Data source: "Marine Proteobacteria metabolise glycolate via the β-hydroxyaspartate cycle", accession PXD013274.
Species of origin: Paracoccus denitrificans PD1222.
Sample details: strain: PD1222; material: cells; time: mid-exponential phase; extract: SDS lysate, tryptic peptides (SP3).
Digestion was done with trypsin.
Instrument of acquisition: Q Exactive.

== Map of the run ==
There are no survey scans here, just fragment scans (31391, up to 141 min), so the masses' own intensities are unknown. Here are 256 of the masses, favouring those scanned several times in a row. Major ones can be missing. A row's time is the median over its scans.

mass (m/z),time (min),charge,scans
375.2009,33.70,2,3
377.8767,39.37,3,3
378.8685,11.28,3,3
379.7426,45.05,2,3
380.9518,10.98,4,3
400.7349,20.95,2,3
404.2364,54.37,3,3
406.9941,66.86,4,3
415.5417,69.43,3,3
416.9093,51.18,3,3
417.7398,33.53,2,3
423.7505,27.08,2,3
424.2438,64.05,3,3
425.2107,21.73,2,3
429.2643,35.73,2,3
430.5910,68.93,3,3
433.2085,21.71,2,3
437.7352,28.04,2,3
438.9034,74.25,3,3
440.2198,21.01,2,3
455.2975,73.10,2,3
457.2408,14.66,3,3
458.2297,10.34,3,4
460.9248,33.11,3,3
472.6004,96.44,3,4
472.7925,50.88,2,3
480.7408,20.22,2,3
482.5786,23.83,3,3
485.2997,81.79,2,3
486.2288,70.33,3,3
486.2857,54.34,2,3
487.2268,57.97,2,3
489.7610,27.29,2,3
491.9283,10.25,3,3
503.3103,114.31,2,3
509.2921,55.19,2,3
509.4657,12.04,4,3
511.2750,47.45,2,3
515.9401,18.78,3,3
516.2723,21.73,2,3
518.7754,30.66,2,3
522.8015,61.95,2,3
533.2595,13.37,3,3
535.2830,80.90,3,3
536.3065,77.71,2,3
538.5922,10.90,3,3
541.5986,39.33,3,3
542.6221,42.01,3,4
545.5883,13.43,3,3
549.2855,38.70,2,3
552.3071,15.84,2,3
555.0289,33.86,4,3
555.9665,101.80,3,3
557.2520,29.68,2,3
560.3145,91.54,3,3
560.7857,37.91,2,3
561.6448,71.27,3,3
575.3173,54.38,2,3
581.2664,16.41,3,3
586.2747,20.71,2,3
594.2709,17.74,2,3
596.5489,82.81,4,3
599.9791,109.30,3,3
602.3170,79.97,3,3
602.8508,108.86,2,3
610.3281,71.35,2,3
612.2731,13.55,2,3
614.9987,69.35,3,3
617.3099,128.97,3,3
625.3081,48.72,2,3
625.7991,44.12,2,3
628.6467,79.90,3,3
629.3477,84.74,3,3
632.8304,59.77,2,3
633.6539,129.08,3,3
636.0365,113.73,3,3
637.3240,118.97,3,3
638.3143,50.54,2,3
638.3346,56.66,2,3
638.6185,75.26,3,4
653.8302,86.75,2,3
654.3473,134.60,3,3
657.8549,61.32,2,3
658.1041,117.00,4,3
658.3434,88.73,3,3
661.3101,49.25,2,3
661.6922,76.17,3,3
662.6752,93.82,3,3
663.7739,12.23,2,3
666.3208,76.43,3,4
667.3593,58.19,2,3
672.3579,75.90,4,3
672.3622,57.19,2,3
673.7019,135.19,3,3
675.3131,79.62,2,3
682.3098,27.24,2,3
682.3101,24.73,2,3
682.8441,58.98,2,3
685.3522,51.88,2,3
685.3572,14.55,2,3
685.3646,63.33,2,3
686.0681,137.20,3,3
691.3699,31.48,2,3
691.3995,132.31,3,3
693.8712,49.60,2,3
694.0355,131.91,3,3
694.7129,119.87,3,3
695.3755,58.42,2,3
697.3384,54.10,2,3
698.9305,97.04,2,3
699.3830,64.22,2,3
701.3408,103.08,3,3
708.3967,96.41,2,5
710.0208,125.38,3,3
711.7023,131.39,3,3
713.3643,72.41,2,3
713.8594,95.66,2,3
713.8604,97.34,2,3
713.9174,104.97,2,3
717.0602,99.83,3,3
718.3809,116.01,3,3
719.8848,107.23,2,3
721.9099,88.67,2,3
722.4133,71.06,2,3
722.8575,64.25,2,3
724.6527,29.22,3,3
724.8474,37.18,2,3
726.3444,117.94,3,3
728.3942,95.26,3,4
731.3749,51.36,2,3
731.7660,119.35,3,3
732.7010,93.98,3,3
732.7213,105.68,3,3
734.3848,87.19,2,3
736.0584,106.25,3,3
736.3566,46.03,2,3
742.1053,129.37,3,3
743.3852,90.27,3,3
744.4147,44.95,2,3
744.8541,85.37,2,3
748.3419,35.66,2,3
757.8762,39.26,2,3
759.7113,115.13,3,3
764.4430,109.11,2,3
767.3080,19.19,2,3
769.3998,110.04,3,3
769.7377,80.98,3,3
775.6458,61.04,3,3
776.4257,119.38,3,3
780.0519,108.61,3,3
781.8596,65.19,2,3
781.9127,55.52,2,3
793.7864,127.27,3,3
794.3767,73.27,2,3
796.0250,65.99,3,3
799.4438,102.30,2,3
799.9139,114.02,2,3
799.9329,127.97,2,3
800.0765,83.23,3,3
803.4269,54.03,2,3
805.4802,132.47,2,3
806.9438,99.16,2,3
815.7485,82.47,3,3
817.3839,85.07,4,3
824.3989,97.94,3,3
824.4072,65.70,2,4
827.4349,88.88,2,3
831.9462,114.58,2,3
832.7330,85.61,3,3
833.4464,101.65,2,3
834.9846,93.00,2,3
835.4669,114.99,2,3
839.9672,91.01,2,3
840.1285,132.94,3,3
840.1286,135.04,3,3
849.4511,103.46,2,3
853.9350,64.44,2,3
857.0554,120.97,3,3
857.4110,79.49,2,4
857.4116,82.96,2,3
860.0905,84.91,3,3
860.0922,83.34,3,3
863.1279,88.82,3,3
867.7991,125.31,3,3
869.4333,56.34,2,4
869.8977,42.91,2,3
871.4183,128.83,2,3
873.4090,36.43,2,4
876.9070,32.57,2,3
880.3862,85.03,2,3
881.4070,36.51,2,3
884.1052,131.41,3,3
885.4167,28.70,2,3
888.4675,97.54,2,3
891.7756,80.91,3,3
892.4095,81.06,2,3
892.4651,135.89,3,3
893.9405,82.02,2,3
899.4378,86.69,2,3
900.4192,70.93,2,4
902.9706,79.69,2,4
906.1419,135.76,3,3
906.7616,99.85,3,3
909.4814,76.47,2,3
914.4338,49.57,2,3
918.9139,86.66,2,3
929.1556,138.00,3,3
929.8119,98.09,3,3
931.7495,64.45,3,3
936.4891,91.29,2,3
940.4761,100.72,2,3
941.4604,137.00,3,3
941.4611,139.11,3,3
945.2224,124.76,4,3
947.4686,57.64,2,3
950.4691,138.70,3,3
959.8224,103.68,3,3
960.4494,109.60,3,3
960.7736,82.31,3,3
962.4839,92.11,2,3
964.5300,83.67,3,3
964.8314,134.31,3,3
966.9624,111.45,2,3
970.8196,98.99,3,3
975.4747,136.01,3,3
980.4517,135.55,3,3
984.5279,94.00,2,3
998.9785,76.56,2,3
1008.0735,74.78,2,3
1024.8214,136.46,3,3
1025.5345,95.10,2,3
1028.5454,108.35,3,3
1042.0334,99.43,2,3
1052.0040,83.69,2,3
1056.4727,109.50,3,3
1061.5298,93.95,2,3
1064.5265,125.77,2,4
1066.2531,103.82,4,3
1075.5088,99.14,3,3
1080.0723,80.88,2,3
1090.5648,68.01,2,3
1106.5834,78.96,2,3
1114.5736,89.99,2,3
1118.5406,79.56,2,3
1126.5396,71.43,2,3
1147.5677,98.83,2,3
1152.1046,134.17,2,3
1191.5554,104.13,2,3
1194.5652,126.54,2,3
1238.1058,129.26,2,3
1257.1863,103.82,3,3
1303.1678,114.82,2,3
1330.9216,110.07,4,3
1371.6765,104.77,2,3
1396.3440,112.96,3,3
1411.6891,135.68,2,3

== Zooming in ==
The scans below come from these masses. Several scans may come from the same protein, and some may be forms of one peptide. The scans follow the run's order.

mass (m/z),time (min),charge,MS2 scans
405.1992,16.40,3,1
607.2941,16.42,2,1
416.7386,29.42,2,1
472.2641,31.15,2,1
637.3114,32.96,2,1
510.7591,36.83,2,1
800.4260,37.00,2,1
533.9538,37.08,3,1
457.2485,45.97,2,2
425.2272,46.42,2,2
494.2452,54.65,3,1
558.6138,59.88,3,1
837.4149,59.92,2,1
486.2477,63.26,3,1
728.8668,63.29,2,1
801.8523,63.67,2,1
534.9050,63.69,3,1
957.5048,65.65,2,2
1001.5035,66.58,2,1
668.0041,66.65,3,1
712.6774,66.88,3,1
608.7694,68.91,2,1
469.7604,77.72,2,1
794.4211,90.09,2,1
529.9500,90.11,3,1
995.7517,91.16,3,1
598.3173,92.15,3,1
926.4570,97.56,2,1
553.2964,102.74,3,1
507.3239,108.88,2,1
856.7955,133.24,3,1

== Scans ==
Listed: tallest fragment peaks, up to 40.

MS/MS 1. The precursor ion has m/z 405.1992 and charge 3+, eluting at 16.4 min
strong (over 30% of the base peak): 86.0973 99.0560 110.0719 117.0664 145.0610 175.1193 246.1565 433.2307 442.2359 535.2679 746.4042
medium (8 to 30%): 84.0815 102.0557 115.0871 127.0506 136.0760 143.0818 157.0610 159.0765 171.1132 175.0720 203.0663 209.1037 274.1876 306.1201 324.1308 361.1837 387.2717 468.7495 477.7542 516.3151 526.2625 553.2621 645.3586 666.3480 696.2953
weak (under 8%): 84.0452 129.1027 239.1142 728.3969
Identified fragments: 175.1193 = y1, 274.1876 = y2, 387.2717 = y3, 516.3151 = y4, 645.3586 = y5, 746.4042 = y6, 442.2359 = y7 2+, 477.7542 = y8 2+, 535.2679 = y9 2+, 145.0610 = b2, 728.3969 = y6-H2O, 433.2307 = y7-H2O 2+, 468.7495 = y8-H2O 2+, 526.2625 = y9-H2O 2+, 127.0506 = b2-H2O, 117.0664 = a2, 175.0720 = int SD-CO, 203.0663 = int SD, 209.1037 = int AH, 239.1142 = int HT, 324.1308 = int DAH, 84.0452 = immonium E-H2O, 86.0973 = immonium L/I, 102.0557 = immonium E, 110.0719 = immonium H
Peptide: GSDAHTEELVR, probability 0.99
From: ATPase (Pden_4498, A1BAL8)

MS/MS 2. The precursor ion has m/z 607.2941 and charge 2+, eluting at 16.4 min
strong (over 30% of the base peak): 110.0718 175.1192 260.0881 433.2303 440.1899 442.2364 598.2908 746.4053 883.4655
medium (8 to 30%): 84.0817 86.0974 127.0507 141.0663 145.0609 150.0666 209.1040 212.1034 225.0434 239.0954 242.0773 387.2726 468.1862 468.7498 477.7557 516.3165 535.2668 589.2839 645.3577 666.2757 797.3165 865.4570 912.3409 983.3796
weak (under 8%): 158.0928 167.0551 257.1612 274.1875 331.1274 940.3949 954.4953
The same neutral mass as scan 1, in a different charge state and at about the same time. The peaks in common include scan 1's y2, y3, y4, y5, y6, y7 2+, y8 2+ and y9 2+.
Identified fragments: 175.1192 = y1, 274.1875 = y2, 387.2726 = y3, 516.3165 = y4, 645.3577 = y5, 746.4053 = y6, 883.4655 = y7, 442.2364 = y7 2+, 954.4953 = y8, 477.7557 = y8 2+, 535.2668 = y9 2+, 145.0609 = b2, 260.0881 = b3, 331.1274 = b4, 468.1862 = b5, 940.3949 = b9, 158.0928 = y1-NH3, 257.1612 = y2-NH3, 865.4570 = y7-H2O, 433.2303 = y7-H2O 2+, 468.7498 = y8-H2O 2+, 127.0507 = b2-H2O, 242.0773 = b3-H2O, 440.1899 = a5, 598.2908 = p-H2O 2+, 209.1040 = int AH, 86.0974 = immonium L/I, 110.0718 = immonium H
Peptide: GSDAHTEELVR, probability 0.99
From: ATPase (Pden_4498, A1BAL8)

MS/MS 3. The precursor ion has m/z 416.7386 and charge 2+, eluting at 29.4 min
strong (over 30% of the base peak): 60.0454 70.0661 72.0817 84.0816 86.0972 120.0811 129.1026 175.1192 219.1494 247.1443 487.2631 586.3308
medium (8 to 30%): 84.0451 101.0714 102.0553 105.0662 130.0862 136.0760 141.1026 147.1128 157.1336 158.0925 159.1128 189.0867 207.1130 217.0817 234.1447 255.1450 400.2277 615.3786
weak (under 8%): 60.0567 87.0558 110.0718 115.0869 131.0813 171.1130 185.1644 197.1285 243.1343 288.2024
Identified fragments: 175.1192 = y1, 400.2277 = y4, 487.2631 = y5, 586.3308 = y6, 247.1443 = b2, 158.0925 = y1-NH3, 255.1450 = y2-NH3, 219.1494 = a2, 60.0454 = immonium S, 70.0661 = immonium P, 72.0817 = immonium V, 120.0811 = immonium F
Peptide: FVVSGAPR, probability 0.99
From: Peptidase C24, Calicivirus polyprotein ORF 1 (Pden_3127, A1B6R4)

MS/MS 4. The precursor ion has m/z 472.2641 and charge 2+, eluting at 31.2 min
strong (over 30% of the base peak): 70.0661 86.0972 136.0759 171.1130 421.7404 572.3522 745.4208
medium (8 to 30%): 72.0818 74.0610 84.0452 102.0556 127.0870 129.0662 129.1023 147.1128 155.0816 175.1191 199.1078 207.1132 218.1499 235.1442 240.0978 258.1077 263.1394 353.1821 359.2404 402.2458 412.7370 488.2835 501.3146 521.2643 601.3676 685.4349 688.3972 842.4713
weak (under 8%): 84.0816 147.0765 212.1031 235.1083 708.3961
Identified fragments: 175.1191 = y1, 359.2404 = y3, 488.2835 = y4, 601.3676 = y5, 688.3972 = y6, 745.4208 = y7, 842.4713 = y8, 421.7404 = y8 2+, 199.1078 = b2, 412.7370 = y8-H2O 2+, 74.0610 = a1, 171.1130 = a2, 127.0870 = int PG-CO, 155.0816 = int PG, 70.0661 = immonium P, 84.0452 = immonium E-H2O, 86.0972 = immonium L/I, 102.0556 = immonium E
Peptide: TPGSIEAIR, probability 0.90

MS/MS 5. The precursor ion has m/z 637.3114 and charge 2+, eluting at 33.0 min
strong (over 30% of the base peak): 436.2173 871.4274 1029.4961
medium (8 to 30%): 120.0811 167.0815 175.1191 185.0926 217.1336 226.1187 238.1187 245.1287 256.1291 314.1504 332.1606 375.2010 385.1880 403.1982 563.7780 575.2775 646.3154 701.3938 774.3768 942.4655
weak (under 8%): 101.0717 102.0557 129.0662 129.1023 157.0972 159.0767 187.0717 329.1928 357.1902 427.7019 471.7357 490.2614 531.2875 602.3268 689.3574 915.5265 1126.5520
Identified fragments: 175.1191 = y1, 375.2010 = y3, 575.2775 = y5, 646.3154 = y6, 774.3768 = y7, 871.4274 = y8, 436.2173 = y8 2+, 942.4655 = y9, 471.7357 = y9 2+, 1029.4961 = y10, 1126.5520 = y11, 563.7780 = y11 2+, 245.1287 = b2, 332.1606 = b3, 403.1982 = b4, 357.1902 = y3-H2O, 427.7019 = y8-NH3 2+, 314.1504 = b3-H2O, 385.1880 = b4-H2O, 217.1336 = a2, 157.0972 = int PS-CO, 159.0767 = int SA, 167.0815 = int PS-H2O, 185.0926 = int PS, 226.1187 = int PQ, 238.1187 = int PSA-H2O, 256.1291 = int PSA, 101.0717 = immonium Q, 102.0557 = immonium E, 120.0811 = immonium F
Peptide: FPSAPQAAEAER, probability 0.99
From: Cell division coordinator CpoB (cpoB, A1AZV6)

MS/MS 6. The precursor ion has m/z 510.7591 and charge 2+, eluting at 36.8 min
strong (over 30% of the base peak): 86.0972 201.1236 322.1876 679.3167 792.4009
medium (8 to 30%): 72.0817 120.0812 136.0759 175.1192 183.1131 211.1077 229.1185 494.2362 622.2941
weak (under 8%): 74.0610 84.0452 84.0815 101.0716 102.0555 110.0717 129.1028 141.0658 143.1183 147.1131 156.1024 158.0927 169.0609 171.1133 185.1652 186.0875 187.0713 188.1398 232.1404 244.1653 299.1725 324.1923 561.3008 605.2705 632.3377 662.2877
Identified fragments: 175.1192 = y1, 322.1876 = y2, 494.2362 = y4, 622.2941 = y5, 679.3167 = y6, 792.4009 = y7, 229.1185 = b2, 158.0927 = y1-NH3, 605.2705 = y5-NH3, 662.2877 = y6-NH3, 211.1077 = b2-H2O, 324.1923 = b3-H2O, 102.0555 = a1, 201.1236 = a2, 143.1183 = int LG-CO, 171.1133 = int LG, 186.0875 = int GQ, 299.1725 = int LGQ, 72.0817 = immonium V, 84.0452 = immonium E-H2O, 86.0972 = immonium L/I, 101.0716 = immonium Q, 120.0812 = immonium F
Peptide: EVLGQGDFR, probability 0.99
From: Cell division coordinator CpoB (cpoB, A1AZV6)

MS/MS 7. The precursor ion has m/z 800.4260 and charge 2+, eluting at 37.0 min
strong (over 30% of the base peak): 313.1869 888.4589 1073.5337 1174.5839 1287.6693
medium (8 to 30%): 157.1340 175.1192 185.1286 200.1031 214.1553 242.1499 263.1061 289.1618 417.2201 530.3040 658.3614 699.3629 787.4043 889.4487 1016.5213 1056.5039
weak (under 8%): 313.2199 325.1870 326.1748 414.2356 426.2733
Identified fragments: 175.1192 = y1, 289.1618 = y2, 417.2201 = y3, 530.3040 = y4, 658.3614 = y5, 787.4043 = y6, 888.4589 = y7, 1016.5213 = y8, 1073.5337 = y9, 1174.5839 = y10, 1287.6693 = y11, 185.1286 = b2, 313.1869 = b3, 426.2733 = b4, 1056.5039 = y9-NH3, 699.3629 = y12-H2O 2+, 157.1340 = a2, 200.1031 = int AQ, 214.1553 = int QL-CO, 242.1499 = int QL, 414.2356 = int AQLT
Peptide: LAQLTGQTEQLQNR, probability 0.99
From: Cell division coordinator CpoB (cpoB, A1AZV6)

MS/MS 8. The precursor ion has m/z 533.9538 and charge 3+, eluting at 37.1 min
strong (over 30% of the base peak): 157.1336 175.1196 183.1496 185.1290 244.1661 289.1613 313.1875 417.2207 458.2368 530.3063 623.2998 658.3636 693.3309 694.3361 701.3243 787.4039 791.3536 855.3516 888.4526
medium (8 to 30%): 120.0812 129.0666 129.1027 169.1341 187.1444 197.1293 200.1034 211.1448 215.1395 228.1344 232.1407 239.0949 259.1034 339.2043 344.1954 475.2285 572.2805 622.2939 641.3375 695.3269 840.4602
Same neutral mass as scan 7, at another charge and at about the same time. Recurring here: scan 7's b3, y1, y2, y3, y4, y5, y6 and y7.
Identified fragments: 175.1196 = y1, 289.1613 = y2, 417.2207 = y3, 530.3063 = y4, 658.3636 = y5, 787.4039 = y6, 888.4526 = y7, 185.1290 = b2, 313.1875 = b3, 641.3375 = y5-NH3, 157.1336 = a2
Peptide: LAQLTGQTEQLQNR, probability 0.99
From: Cell division coordinator CpoB (cpoB, A1AZV6)

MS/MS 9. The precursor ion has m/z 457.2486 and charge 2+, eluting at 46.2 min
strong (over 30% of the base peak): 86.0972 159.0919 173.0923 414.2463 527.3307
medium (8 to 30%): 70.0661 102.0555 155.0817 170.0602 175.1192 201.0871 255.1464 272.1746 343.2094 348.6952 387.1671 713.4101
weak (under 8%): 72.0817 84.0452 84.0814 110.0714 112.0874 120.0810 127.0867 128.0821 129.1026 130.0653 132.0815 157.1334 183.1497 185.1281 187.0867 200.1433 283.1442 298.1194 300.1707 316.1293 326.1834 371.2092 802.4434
Identified fragments: 175.1192 = y1, 272.1746 = y2, 343.2094 = y3, 414.2463 = y4, 527.3307 = y5, 713.4101 = y6, 201.0871 = b2, 387.1671 = b3, 255.1464 = y2-NH3, 326.1834 = y3-NH3, 348.6952 = y6-NH3 2+, 173.0923 = a2, 157.1334 = int LA-CO, 185.1281 = int LA, 298.1194 = int EW-H2O, 300.1707 = int WL, 316.1293 = int EW, 371.2092 = int WLA, 70.0661 = immonium P, 84.0452 = immonium E-H2O, 86.0972 = immonium L/I, 102.0555 = immonium E, 112.0874 = immonium R-NH3, 159.0919 = immonium W
Peptide: AEWLAAPR, probability 0.99
From: ATPase (Pden_4498, A1BAL8)

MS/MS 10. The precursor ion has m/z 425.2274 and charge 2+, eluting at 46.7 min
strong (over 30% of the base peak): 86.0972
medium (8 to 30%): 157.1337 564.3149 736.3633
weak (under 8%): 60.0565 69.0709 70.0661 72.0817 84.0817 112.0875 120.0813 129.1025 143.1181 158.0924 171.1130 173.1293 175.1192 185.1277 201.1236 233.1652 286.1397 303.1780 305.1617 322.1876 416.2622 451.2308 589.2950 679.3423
Identified fragments: 175.1192 = y1, 322.1876 = y2, 451.2308 = y3, 564.3149 = y4, 679.3423 = y5, 736.3633 = y6, 171.1130 = b2, 286.1397 = b3, 158.0924 = y1-NH3, 305.1617 = y2-NH3, 143.1181 = a2, 86.0972 = immonium L/I, 112.0875 = immonium R-NH3, 120.0813 = immonium F
Peptide: IGDIEFR, probability 0.99
From: Cell division coordinator CpoB (cpoB, A1AZV6)

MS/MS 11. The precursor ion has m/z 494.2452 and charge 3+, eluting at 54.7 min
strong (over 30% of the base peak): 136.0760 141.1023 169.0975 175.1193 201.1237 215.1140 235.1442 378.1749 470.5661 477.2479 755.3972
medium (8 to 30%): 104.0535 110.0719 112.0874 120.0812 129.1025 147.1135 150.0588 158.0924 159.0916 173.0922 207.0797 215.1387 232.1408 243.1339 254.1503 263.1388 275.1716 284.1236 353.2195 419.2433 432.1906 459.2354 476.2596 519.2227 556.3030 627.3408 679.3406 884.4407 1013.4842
Identified fragments: 175.1193 = y1, 419.2433 = y3, 556.3030 = y4, 627.3408 = y5, 755.3972 = y7, 884.4407 = y8, 1013.4842 = y9, 470.5661 = y13 3+, 169.0975 = b2, 158.0924 = y1-NH3, 141.1023 = a2, 284.1236 = int PAD, 104.0535 = immonium M, 110.0719 = immonium H, 112.0874 = immonium R-NH3
Peptide: APADLEEGAAHLMR, probability 0.99
From: DNA-3-methyladenine glycosylase II (Pden_3945, A1B917)

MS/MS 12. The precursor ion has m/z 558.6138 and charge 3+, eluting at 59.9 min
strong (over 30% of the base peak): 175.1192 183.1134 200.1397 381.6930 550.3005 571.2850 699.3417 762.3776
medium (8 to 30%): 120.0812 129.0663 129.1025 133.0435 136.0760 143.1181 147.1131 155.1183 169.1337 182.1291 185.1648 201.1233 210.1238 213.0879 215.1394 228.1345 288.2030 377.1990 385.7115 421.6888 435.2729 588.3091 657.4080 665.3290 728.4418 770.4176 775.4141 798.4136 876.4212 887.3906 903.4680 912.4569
Identified fragments: 175.1192 = y1, 288.2030 = y2, 435.2729 = y3, 550.3005 = y4, 665.3290 = y5, 762.3776 = y6, 381.6930 = y6 2+, 876.4212 = y7, 571.2850 = b5, 699.3417 = b6, 798.4136 = b7, 912.4569 = b8, 143.1181 = a2, 770.4176 = a7, 200.1397 = int QV-CO, 213.0879 = int PD, 228.1345 = int QV, 120.0812 = immonium F
Peptide: GLREDQVNPDDFIR, probability 0.99
From: ATPase (Pden_4498, A1BAL8)

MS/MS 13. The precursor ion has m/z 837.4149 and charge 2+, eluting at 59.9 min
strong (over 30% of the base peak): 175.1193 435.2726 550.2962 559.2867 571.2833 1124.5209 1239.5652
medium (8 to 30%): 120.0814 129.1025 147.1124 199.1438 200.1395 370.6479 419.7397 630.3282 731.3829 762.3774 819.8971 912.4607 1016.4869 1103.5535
Same neutral mass as scan 12, in a different charge state and at about the same time. The peaks in common include that scan's b5, b8, y1, y3, y4 and y6.
Identified fragments: 175.1193 = y1, 435.2726 = y3, 550.2962 = y4, 762.3774 = y6, 1103.5535 = y9, 571.2833 = b5, 912.4607 = b8, 1124.5209 = b10, 1239.5652 = b11, 120.0814 = immonium F
Peptide: GLREDQVNPDDFIR, probability 0.90
From: ATPase (Pden_4498, A1BAL8)

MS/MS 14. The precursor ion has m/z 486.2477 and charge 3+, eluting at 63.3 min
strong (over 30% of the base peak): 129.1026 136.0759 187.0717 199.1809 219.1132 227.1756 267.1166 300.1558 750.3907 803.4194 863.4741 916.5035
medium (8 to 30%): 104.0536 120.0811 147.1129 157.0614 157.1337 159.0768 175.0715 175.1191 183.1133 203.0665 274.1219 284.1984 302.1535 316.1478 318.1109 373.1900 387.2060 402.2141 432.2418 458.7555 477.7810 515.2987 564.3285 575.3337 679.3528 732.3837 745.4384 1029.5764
Identified fragments: 175.1191 = y1, 564.3285 = y4, 679.3528 = y5, 750.3907 = y6, 863.4741 = y7, 432.2418 = y7 2+, 732.3837 = y6-H2O, 267.1166 = a2, 300.1558 = int GEL, 318.1109 = int MGE, 104.0536 = immonium M, 120.0811 = immonium F, 136.0759 = immonium Y
Peptide: YMGELIADNFKR, probability 0.90
From: ATPase (Pden_4498, A1BAL8)

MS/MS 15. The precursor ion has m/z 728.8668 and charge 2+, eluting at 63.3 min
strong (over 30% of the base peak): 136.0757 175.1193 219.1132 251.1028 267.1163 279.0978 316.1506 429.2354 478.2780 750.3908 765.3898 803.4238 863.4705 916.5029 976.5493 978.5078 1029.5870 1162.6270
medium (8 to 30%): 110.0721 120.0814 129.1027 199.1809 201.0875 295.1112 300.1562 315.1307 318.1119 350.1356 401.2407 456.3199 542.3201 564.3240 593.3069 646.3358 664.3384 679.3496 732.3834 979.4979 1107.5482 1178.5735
Same neutral mass as scan 14, at another charge and at about the same time. The peaks in common include that scan's y1, y4, y5, y6 and y7.
Identified fragments: 175.1193 = y1, 564.3240 = y4, 679.3496 = y5, 750.3908 = y6, 863.4705 = y7, 976.5493 = y8, 1162.6270 = y10, 295.1112 = b2, 732.3834 = y6-H2O, 267.1163 = a2, 300.1562 = int GEL, 318.1119 = int MGE, 120.0814 = immonium F, 136.0757 = immonium Y
Peptide: YMGELIADNFKR, probability 0.99
From: ATPase (Pden_4498, A1BAL8)
Further peaks fit a co-eluting peptide: DYAENVTADFGVR, 2+, precursor 728.84. Ions: 279.0978 = b2, 350.1356 = b3, 478.2780 = y4, 593.3069 = y5, 664.3384 = y6, 765.3898 = y7, 1107.5482 = y10, 1178.5735 = y11

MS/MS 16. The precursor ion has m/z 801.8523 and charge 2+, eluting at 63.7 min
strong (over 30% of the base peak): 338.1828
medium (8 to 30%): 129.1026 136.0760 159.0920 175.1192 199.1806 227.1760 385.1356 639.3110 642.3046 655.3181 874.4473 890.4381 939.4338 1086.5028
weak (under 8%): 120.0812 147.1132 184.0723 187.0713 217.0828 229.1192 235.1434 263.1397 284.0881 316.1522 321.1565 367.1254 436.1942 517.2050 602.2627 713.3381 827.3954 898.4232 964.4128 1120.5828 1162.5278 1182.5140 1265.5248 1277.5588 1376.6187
Identified fragments: 175.1192 = y1, 338.1828 = y2, 639.3110 = y5, 939.4338 = y7, 1086.5028 = y8, 517.2050 = b5, 1265.5248 = b11, 321.1565 = y2-NH3, 184.0723 = b3-H2O, 187.0713 = int GE, 120.0812 = immonium F, 136.0760 = immonium Y, 159.0920 = immonium W
Peptide: GSGEWFHYSVDYR, probability 0.90
From: ATPase (Pden_4498, A1BAL8)

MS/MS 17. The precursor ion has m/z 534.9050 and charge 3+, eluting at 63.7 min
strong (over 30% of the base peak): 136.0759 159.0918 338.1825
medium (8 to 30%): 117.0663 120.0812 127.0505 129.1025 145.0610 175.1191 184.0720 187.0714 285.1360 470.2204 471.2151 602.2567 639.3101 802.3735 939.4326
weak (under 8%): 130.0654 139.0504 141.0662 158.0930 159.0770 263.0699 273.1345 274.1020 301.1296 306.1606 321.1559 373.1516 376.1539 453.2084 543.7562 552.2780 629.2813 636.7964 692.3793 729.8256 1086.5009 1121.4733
Same neutral mass as scan 16, at another charge and at about the same time. Shared peaks include scan 16's y1, y2, y5, y7 and y8.
Identified fragments: 175.1191 = y1, 338.1825 = y2, 453.2084 = y3, 552.2780 = y4, 639.3101 = y5, 802.3735 = y6, 939.4326 = y7, 470.2204 = y7 2+, 1086.5009 = y8, 543.7562 = y8 2+, 636.7964 = y9 2+, 729.8256 = y11 2+, 145.0610 = b2, 158.0930 = y1-NH3, 321.1559 = y2-NH3, 127.0505 = b2-H2O, 184.0720 = b3-H2O, 117.0663 = a2, 159.0770 = int GE-CO, 187.0714 = int GE, 273.1345 = int HY-CO, 274.1020 = int SGE, 285.1360 = int FH, 301.1296 = int HY, 373.1516 = int GEW, 471.2151 = int WFH, 120.0812 = immonium F, 136.0759 = immonium Y, 159.0918 = immonium W
Peptide: GSGEWFHYSVDYR, probability 0.99
From: ATPase (Pden_4498, A1BAL8)

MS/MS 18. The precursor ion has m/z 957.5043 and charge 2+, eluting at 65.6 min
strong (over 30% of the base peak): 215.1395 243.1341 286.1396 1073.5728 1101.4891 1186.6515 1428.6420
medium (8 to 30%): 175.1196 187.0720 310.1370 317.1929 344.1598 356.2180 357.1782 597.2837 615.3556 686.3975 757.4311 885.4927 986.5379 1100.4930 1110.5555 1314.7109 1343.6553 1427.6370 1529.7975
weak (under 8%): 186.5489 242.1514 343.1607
Identified fragments: 175.1196 = y1, 317.1929 = y3, 615.3556 = y6, 686.3975 = y7, 757.4311 = y8, 885.4927 = y9, 986.5379 = y10, 1073.5728 = y11, 1186.6515 = y12, 1314.7109 = y13, 1529.7975 = y15, 187.0720 = b2, 286.1396 = b3, 242.1514 = int QI
Peptide: DAVVSQQISTQAANAIAAR, probability 0.99
From: DNA-3-methyladenine glycosylase II (Pden_3945, A1B917)

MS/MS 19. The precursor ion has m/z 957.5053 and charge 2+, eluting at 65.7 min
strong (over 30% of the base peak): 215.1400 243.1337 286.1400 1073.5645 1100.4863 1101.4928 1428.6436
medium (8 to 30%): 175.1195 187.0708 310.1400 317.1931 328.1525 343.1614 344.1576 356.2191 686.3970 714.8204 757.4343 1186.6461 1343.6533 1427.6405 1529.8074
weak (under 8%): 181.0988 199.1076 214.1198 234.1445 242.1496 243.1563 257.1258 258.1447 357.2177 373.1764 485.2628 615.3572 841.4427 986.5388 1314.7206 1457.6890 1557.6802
Same precursor as scan 18 and at about the same time. The peaks in common include that scan's y6, y7, y8, y10, y11, y12, y13 and y15.
Identified fragments: 175.1195 = y1, 317.1931 = y3, 615.3572 = y6, 686.3970 = y7, 757.4343 = y8, 986.5388 = y10, 1073.5645 = y11, 1186.6461 = y12, 1314.7206 = y13, 1529.8074 = y15, 187.0708 = b2, 286.1400 = b3, 841.4427 = b8, 485.2628 = y10-NH3 2+, 258.1447 = a3, 257.1258 = int AAN, 344.1576 = int SQQ
Peptide: DAVVSQQISTQAANAIAAR, probability 0.99
From: DNA-3-methyladenine glycosylase II (Pden_3945, A1B917)

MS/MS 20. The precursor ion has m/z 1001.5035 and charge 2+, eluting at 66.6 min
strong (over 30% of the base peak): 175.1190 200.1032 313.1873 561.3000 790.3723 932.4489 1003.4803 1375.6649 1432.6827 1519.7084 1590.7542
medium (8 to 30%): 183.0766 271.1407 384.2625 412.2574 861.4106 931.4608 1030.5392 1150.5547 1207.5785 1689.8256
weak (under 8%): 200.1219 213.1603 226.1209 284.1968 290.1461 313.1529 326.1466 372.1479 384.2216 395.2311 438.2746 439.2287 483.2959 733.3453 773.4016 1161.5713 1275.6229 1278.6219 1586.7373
Identified fragments: 175.1190 = y1, 290.1461 = y2, 561.3000 = y5, 733.3453 = y7, 790.3723 = y8, 861.4106 = y9, 932.4489 = y10, 1003.4803 = y11, 1150.5547 = y12, 1207.5785 = y13, 1278.6219 = y14, 1375.6649 = y15, 1432.6827 = y16, 1519.7084 = y17, 1590.7542 = y18, 1689.8256 = y19, 200.1032 = b2, 313.1873 = b3, 412.2574 = b4, 483.2959 = b5, 183.0766 = b2-NH3, 395.2311 = b4-NH3, 384.2625 = a4, 213.1603 = int LV, 226.1209 = int GPA, 271.1407 = int AAAG, 284.1968 = int LVA, 313.1529 = int ASGP
Peptide: AQLVASGPAGFAAAGGDSAIDR, probability 0.99
From: Cell division coordinator CpoB (cpoB, A1AZV6)

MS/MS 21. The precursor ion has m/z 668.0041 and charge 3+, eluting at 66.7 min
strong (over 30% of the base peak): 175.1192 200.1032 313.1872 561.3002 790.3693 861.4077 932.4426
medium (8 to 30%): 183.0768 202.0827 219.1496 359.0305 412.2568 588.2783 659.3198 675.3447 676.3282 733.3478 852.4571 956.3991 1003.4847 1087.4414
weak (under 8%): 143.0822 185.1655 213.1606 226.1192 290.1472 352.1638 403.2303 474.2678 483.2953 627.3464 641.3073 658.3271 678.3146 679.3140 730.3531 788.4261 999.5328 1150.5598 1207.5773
Same neutral mass as scan 20, at another charge and at about the same time. The peaks in common include scan 20's y5, y7, y8, y9, y10, y11, y12 and y13.
Identified fragments: 175.1192 = y1, 290.1472 = y2, 403.2303 = y3, 474.2678 = y4, 561.3002 = y5, 676.3282 = y6, 733.3478 = y7, 790.3693 = y8, 861.4077 = y9, 932.4426 = y10, 1003.4847 = y11, 1150.5598 = y12, 1207.5773 = y13, 200.1032 = b2, 313.1872 = b3, 412.2568 = b4, 483.2953 = b5, 627.3464 = b7, 852.4571 = b10, 999.5328 = b11, 183.0768 = b2-NH3, 143.0822 = int AA, 185.1655 = int LV-CO, 213.1606 = int LV, 226.1192 = int GPA
Peptide: AQLVASGPAGFAAAGGDSAIDR, probability 0.99
From: Cell division coordinator CpoB (cpoB, A1AZV6)

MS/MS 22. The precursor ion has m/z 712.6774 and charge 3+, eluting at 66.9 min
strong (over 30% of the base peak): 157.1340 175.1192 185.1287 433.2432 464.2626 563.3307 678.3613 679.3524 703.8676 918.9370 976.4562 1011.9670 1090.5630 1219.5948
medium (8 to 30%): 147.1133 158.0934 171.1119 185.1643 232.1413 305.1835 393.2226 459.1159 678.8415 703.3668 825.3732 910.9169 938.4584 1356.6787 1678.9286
Identified fragments: 175.1192 = y1, 393.2226 = y3, 464.2626 = y4, 563.3307 = y5, 678.3613 = y6, 1090.5630 = y10, 1219.5948 = y11, 1356.6787 = y12, 678.8415 = y12 2+, 918.9370 = y16 2+, 976.4562 = y17 2+, 1011.9670 = y18 2+, 185.1287 = b2, 158.0934 = y1-NH3, 157.1340 = a2, 171.1119 = int VA
Peptide: IADGPYYHENANIDVAAFR, probability 0.99
From: Peptidase C24, Calicivirus polyprotein ORF 1 (Pden_3127, A1B6R4)

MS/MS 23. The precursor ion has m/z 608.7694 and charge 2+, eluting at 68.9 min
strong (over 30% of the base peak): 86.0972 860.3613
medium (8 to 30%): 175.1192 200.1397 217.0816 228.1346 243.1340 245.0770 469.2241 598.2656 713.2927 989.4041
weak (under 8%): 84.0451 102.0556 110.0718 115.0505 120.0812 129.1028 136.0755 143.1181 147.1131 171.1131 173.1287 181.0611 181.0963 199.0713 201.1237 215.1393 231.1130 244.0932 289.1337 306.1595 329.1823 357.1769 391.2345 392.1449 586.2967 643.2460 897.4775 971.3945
Identified fragments: 175.1192 = y1, 306.1595 = y2, 469.2241 = y3, 598.2656 = y4, 713.2927 = y5, 860.3613 = y6, 989.4041 = y7, 115.0505 = b2, 228.1346 = b3, 357.1769 = b4, 289.1337 = y2-NH3, 971.3945 = y7-H2O, 200.1397 = a3, 329.1823 = a4, 143.1181 = int GL-CO, 171.1131 = int GL, 215.1393 = int LE-CO, 217.0816 = int DE-CO, 243.1340 = int LE, 245.0770 = int DE, 392.1449 = int EFD, 84.0451 = immonium E-H2O, 86.0972 = immonium L/I, 102.0556 = immonium E, 120.0812 = immonium F, 136.0755 = immonium Y
Peptide: GGLEFDEYMR, probability 0.99
From: ATPase (Pden_4498, A1BAL8)

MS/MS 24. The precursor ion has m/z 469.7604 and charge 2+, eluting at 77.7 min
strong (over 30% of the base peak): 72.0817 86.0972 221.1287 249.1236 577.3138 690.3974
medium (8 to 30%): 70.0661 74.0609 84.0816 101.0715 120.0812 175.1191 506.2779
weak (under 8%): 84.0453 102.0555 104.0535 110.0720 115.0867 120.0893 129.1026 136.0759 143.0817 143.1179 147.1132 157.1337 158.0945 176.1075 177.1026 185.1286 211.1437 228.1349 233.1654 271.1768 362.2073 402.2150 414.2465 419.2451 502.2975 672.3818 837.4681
Identified fragments: 175.1191 = y1, 419.2451 = y3, 506.2779 = y4, 577.3138 = y5, 690.3974 = y6, 837.4681 = y7, 249.1236 = b2, 362.2073 = b3, 158.0945 = y1-NH3, 271.1768 = y2-NH3, 402.2150 = y3-NH3, 672.3818 = y6-H2O, 74.0609 = a1, 221.1287 = a2, 157.1337 = int LA-CO, 185.1286 = int LA, 86.0972 = immonium L/I, 104.0535 = immonium M, 120.0812 = immonium F
Peptide: TFLASMLR, probability 0.99
From: ATPase (Pden_4498, A1BAL8)

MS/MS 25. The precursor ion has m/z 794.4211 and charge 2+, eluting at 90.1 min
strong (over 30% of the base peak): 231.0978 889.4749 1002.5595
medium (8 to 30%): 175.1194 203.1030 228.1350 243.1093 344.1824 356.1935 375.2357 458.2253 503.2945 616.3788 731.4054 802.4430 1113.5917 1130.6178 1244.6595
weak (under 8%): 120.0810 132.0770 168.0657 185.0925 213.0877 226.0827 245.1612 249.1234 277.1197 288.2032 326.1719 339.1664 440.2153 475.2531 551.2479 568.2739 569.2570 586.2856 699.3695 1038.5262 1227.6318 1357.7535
Identified fragments: 175.1194 = y1, 288.2032 = y2, 375.2357 = y3, 503.2945 = y4, 616.3788 = y5, 731.4054 = y6, 802.4430 = y7, 889.4749 = y8, 1002.5595 = y9, 1130.6178 = y10, 1244.6595 = y11, 1357.7535 = y12, 231.0978 = b2, 344.1824 = b3, 458.2253 = b4, 586.2856 = b5, 699.3695 = b6, 1113.5917 = y10-NH3, 1227.6318 = y11-NH3, 213.0877 = b2-H2O, 326.1719 = b3-H2O, 440.2153 = b4-H2O, 568.2739 = b5-H2O, 569.2570 = b5-NH3, 203.1030 = a2, 228.1350 = int LN, 243.1093 = int NQ, 356.1935 = int LNQ
Peptide: TELNQLSADLQSLR, probability 0.99
From: Cell division coordinator CpoB (cpoB, A1AZV6)

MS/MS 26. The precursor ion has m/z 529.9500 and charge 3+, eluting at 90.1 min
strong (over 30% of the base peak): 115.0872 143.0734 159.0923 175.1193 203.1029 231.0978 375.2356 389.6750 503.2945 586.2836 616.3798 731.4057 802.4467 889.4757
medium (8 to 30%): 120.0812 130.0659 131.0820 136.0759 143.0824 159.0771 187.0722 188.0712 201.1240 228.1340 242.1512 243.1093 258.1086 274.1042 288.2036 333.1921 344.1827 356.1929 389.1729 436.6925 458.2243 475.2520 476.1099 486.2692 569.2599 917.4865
Same neutral mass as scan 25, at another charge and at about the same time. The peaks in common include scan 25's y1, y2, y3, y4, y5, y6, y7 and y8.
Identified fragments: 175.1193 = y1, 288.2036 = y2, 375.2356 = y3, 503.2945 = y4, 616.3798 = y5, 731.4057 = y6, 802.4467 = y7, 889.4757 = y8, 231.0978 = b2, 344.1827 = b3, 458.2243 = b4, 586.2836 = b5, 486.2692 = y4-NH3, 569.2599 = b5-NH3, 203.1029 = a2, 131.0820 = int SA-CO, 159.0771 = int SA, 187.0722 = int AD, 201.1240 = int LS, 228.1340 = int LN, 242.1512 = int QL, 243.1093 = int NQ, 274.1042 = int SAD, 356.1929 = int LNQ
Peptide: TELNQLSADLQSLR, probability 0.99
From: Cell division coordinator CpoB (cpoB, A1AZV6)

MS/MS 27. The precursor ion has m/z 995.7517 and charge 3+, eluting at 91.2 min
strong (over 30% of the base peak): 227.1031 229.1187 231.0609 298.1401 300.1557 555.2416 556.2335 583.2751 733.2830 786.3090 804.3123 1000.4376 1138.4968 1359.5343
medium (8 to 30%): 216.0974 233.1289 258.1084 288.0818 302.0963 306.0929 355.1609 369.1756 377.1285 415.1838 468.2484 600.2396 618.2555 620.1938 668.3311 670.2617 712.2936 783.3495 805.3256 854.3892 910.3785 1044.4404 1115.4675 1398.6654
Identified fragments: 306.0929 = y3, 377.1285 = y4, 1044.4404 = y11, 300.1557 = b3, 618.2555 = b6, 733.2830 = b7, 804.3123 = b8, 1000.4376 = b10, 1115.4675 = b11, 1359.5343 = b13, 288.0818 = y3-H2O, 600.2396 = b6-H2O, 786.3090 = b8-H2O, 258.1084 = int AGE, 298.1401 = int PEA, 302.0963 = int ADD, 355.1609 = int PAGE, 369.1756 = int PEAA, 415.1838 = int GELD, 555.2416 = int PEAAAD, 583.2751 = int PAGELD
Peptide: IADTGC(+57.02)DAPVDEDPAGELDPEAAADLADDG, probability 0.90
From: Cell division coordinator CpoB (cpoB, A1AZV6)

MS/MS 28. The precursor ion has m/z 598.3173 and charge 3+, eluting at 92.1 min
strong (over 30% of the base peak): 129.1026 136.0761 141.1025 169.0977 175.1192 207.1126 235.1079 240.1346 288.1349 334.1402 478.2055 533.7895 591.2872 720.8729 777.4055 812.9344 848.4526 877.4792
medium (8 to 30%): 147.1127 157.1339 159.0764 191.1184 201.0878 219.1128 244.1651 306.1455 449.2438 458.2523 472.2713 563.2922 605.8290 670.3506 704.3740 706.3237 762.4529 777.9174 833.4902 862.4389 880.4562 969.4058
Identified fragments: 175.1192 = y1, 458.2523 = y3, 449.2438 = y6 2+, 605.8290 = y9 2+, 670.3506 = y10 2+, 720.8729 = y11 2+, 812.9344 = y13 2+, 848.4526 = y14 2+, 169.0977 = b2, 240.1346 = b3, 880.4562 = y6-NH3, 141.1025 = a2, 201.0878 = int AE
Peptide: PAALTELAEPWRPWR, probability 0.90
From: DNA-3-methyladenine glycosylase II (Pden_3945, A1B917)

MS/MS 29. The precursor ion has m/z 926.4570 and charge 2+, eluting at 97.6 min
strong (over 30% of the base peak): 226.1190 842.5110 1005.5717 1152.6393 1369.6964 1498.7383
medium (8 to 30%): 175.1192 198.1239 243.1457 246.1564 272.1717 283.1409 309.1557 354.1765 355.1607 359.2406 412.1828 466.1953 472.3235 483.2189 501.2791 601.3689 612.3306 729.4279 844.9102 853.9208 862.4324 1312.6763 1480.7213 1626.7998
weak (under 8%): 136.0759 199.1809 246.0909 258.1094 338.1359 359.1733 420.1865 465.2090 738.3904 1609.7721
Identified fragments: 175.1192 = y1, 246.1564 = y2, 359.2406 = y3, 472.3235 = y4, 601.3689 = y5, 729.4279 = y6, 842.5110 = y7, 1005.5717 = y8, 1152.6393 = y9, 1312.6763 = y10, 1369.6964 = y11, 1498.7383 = y12, 1626.7998 = y13, 862.4324 = y14 2+, 226.1190 = b3, 354.1765 = b4, 483.2189 = b5, 1480.7213 = y12-H2O, 1609.7721 = y13-NH3, 853.9208 = y14-NH3 2+, 465.2090 = b5-H2O, 466.1953 = b5-NH3, 198.1239 = a3, 258.1094 = int QE, 283.1409 = int GPQ, 355.1607 = int PQE, 412.1828 = int GPQE, 136.0759 = immonium Y
Peptide: AGPQEGC(+57.02)FYLQEIIAR, probability 0.99
From: Cell division coordinator CpoB (cpoB, A1AZV6)

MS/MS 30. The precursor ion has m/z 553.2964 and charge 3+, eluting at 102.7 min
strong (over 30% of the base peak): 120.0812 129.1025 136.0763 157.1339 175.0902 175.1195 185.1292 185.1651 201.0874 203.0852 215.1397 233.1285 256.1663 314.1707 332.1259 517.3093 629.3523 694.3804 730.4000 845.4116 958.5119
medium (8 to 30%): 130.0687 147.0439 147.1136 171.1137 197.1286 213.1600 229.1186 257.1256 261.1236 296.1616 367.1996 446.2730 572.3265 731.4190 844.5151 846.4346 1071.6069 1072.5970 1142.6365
Identified fragments: 175.1195 = y1, 572.3265 = y4, 629.3523 = y5, 730.4000 = y6, 958.5119 = y8, 1071.6069 = y9, 1142.6365 = y10, 203.0852 = b2, 332.1259 = b3, 175.0902 = a2, 157.1339 = int IA-CO, 185.1292 = int IA, 201.0874 = int AE, 229.1186 = int LD, 256.1663 = int IAA, 296.1616 = int AEI-H2O, 314.1707 = int AEI, 120.0812 = immonium F
Peptide: MAEIAALLDTGHFIR, probability 0.99
From: ATPase (Pden_4498, A1BAL8)

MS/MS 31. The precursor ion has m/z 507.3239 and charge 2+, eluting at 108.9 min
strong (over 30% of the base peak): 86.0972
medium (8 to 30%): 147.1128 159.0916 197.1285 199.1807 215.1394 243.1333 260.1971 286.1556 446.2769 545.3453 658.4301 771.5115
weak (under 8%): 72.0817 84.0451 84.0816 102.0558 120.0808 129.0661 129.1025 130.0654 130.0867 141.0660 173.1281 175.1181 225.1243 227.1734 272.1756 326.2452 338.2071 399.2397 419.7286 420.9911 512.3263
Identified fragments: 147.1128 = y1, 260.1971 = y2, 446.2769 = y3, 545.3453 = y4, 658.4301 = y5, 771.5115 = y6, 243.1333 = b2, 129.1025 = y1-H2O, 130.0867 = y1-NH3, 225.1243 = b2-H2O, 338.2071 = b3-H2O, 102.0558 = a1, 215.1394 = a2, 199.1807 = int LL-CO, 227.1734 = int LL, 286.1556 = int VW, 326.2452 = int LLV, 399.2397 = int LVW, 512.3263 = int LLVW, 72.0817 = immonium V, 84.0451 = immonium E-H2O, 84.0816 = immonium K-NH3, 86.0972 = immonium L/I, 159.0916 = immonium W
Peptide: ELLLVWIK, probability 0.99
From: ATPase (Pden_4498, A1BAL8)

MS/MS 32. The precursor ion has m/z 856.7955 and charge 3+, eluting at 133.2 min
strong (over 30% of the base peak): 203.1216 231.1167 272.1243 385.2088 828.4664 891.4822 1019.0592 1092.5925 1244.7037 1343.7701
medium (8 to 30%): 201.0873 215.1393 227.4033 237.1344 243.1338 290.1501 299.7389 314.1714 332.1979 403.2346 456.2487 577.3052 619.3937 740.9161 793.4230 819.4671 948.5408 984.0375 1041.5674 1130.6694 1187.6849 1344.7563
Identified fragments: 619.3937 = y5, 819.4671 = y7, 1130.6694 = y10, 1187.6849 = y11, 1244.7037 = y12, 1343.7701 = y13, 740.9161 = y14 2+, 891.4822 = y17 2+, 1019.0592 = y20 2+, 1092.5925 = y21 2+, 272.1243 = b3, 385.2088 = b4, 201.0873 = int AE, 215.1393 = int LT, 237.1344 = int HV, 243.1338 = int EL, 290.1501 = int FAA, 314.1714 = int AEL, 332.1979 = int LFA, 403.2346 = int LFAA
Peptide: AAELFAAIAETHVGGPLTAEALFLR, probability 0.90
From: Cell division coordinator CpoB (cpoB, A1AZV6)

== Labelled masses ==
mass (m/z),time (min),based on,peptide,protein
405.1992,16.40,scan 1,GSDAHTEELVR,ATPase (A1BAL8)
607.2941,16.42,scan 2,GSDAHTEELVR,ATPase (A1BAL8)
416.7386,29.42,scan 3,FVVSGAPR,"Peptidase C24, Calicivirus polyprotein ORF 1 (A1B6R4)"
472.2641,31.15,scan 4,TPGSIEAIR,-
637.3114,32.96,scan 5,FPSAPQAAEAER,cpoB
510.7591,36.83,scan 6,EVLGQGDFR,cpoB
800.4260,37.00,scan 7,LAQLTGQTEQLQNR,cpoB
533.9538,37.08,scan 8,LAQLTGQTEQLQNR,cpoB
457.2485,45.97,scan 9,AEWLAAPR,ATPase (A1BAL8)
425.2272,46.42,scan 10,IGDIEFR,cpoB
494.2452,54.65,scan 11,APADLEEGAAHLMR,DNA-3-methyladenine glycosylase II (A1B917)
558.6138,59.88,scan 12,GLREDQVNPDDFIR,ATPase (A1BAL8)
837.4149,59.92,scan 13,GLREDQVNPDDFIR,ATPase (A1BAL8)
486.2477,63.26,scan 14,YMGELIADNFKR,ATPase (A1BAL8)
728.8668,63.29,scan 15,YMGELIADNFKR,ATPase (A1BAL8)
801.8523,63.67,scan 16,GSGEWFHYSVDYR,ATPase (A1BAL8)
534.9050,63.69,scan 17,GSGEWFHYSVDYR,ATPase (A1BAL8)
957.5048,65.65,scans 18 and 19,DAVVSQQISTQAANAIAAR,DNA-3-methyladenine glycosylase II (A1B917)
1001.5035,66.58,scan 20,AQLVASGPAGFAAAGGDSAIDR,cpoB
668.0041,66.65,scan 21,AQLVASGPAGFAAAGGDSAIDR,cpoB
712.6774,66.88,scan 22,IADGPYYHENANIDVAAFR,"Peptidase C24, Calicivirus polyprotein ORF 1 (A1B6R4)"
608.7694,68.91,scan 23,GGLEFDEYMR,ATPase (A1BAL8)
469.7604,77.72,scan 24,TFLASMLR,ATPase (A1BAL8)
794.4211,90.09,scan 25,TELNQLSADLQSLR,cpoB
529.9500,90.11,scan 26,TELNQLSADLQSLR,cpoB
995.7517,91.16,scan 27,IADTGC(+57.02)DAPVDEDPAGELDPEAAADLADDG,cpoB
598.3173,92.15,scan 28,PAALTELAEPWRPWR,DNA-3-methyladenine glycosylase II (A1B917)
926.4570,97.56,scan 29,AGPQEGC(+57.02)FYLQEIIAR,cpoB
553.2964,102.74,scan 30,MAEIAALLDTGHFIR,ATPase (A1BAL8)
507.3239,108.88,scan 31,ELLLVWIK,ATPase (A1BAL8)
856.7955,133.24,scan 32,AAELFAAIAETHVGGPLTAEALFLR,cpoB

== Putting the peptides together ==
- Scans 1, 2, 9, 12, 13, 14, 15, 16, 17, 23, 24, 30 and 31: 9 peptides of ATPase (Pden_4498, A1BAL8). These scans cover residues 7-14, 28-48, 53-64, 108-117, 124-138, 177-195 and 223-236 of its 300 residues.
- Scans 3 and 22: 2 peptides of Peptidase C24, Calicivirus polyprotein ORF 1 (Pden_3127, A1B6R4). These scans cover residues 96-114 and 182-189 of its 250 residues.
- Scans 5, 6, 7, 8, 10, 20, 21, 25, 26, 27, 29 and 32: 9 peptides of Cell division coordinator CpoB (cpoB, A1AZV6). These scans cover residues 36-71, 79-92, 104-110, 172-180, 182-206, 251-278 and 280-309 of its 309 residues.
- Scans 11, 18, 19 and 28: 3 peptides of DNA-3-methyladenine glycosylase II (Pden_3945, A1B917). These scans cover residues 6-19, 48-66 and 172-186 of its 207 residues.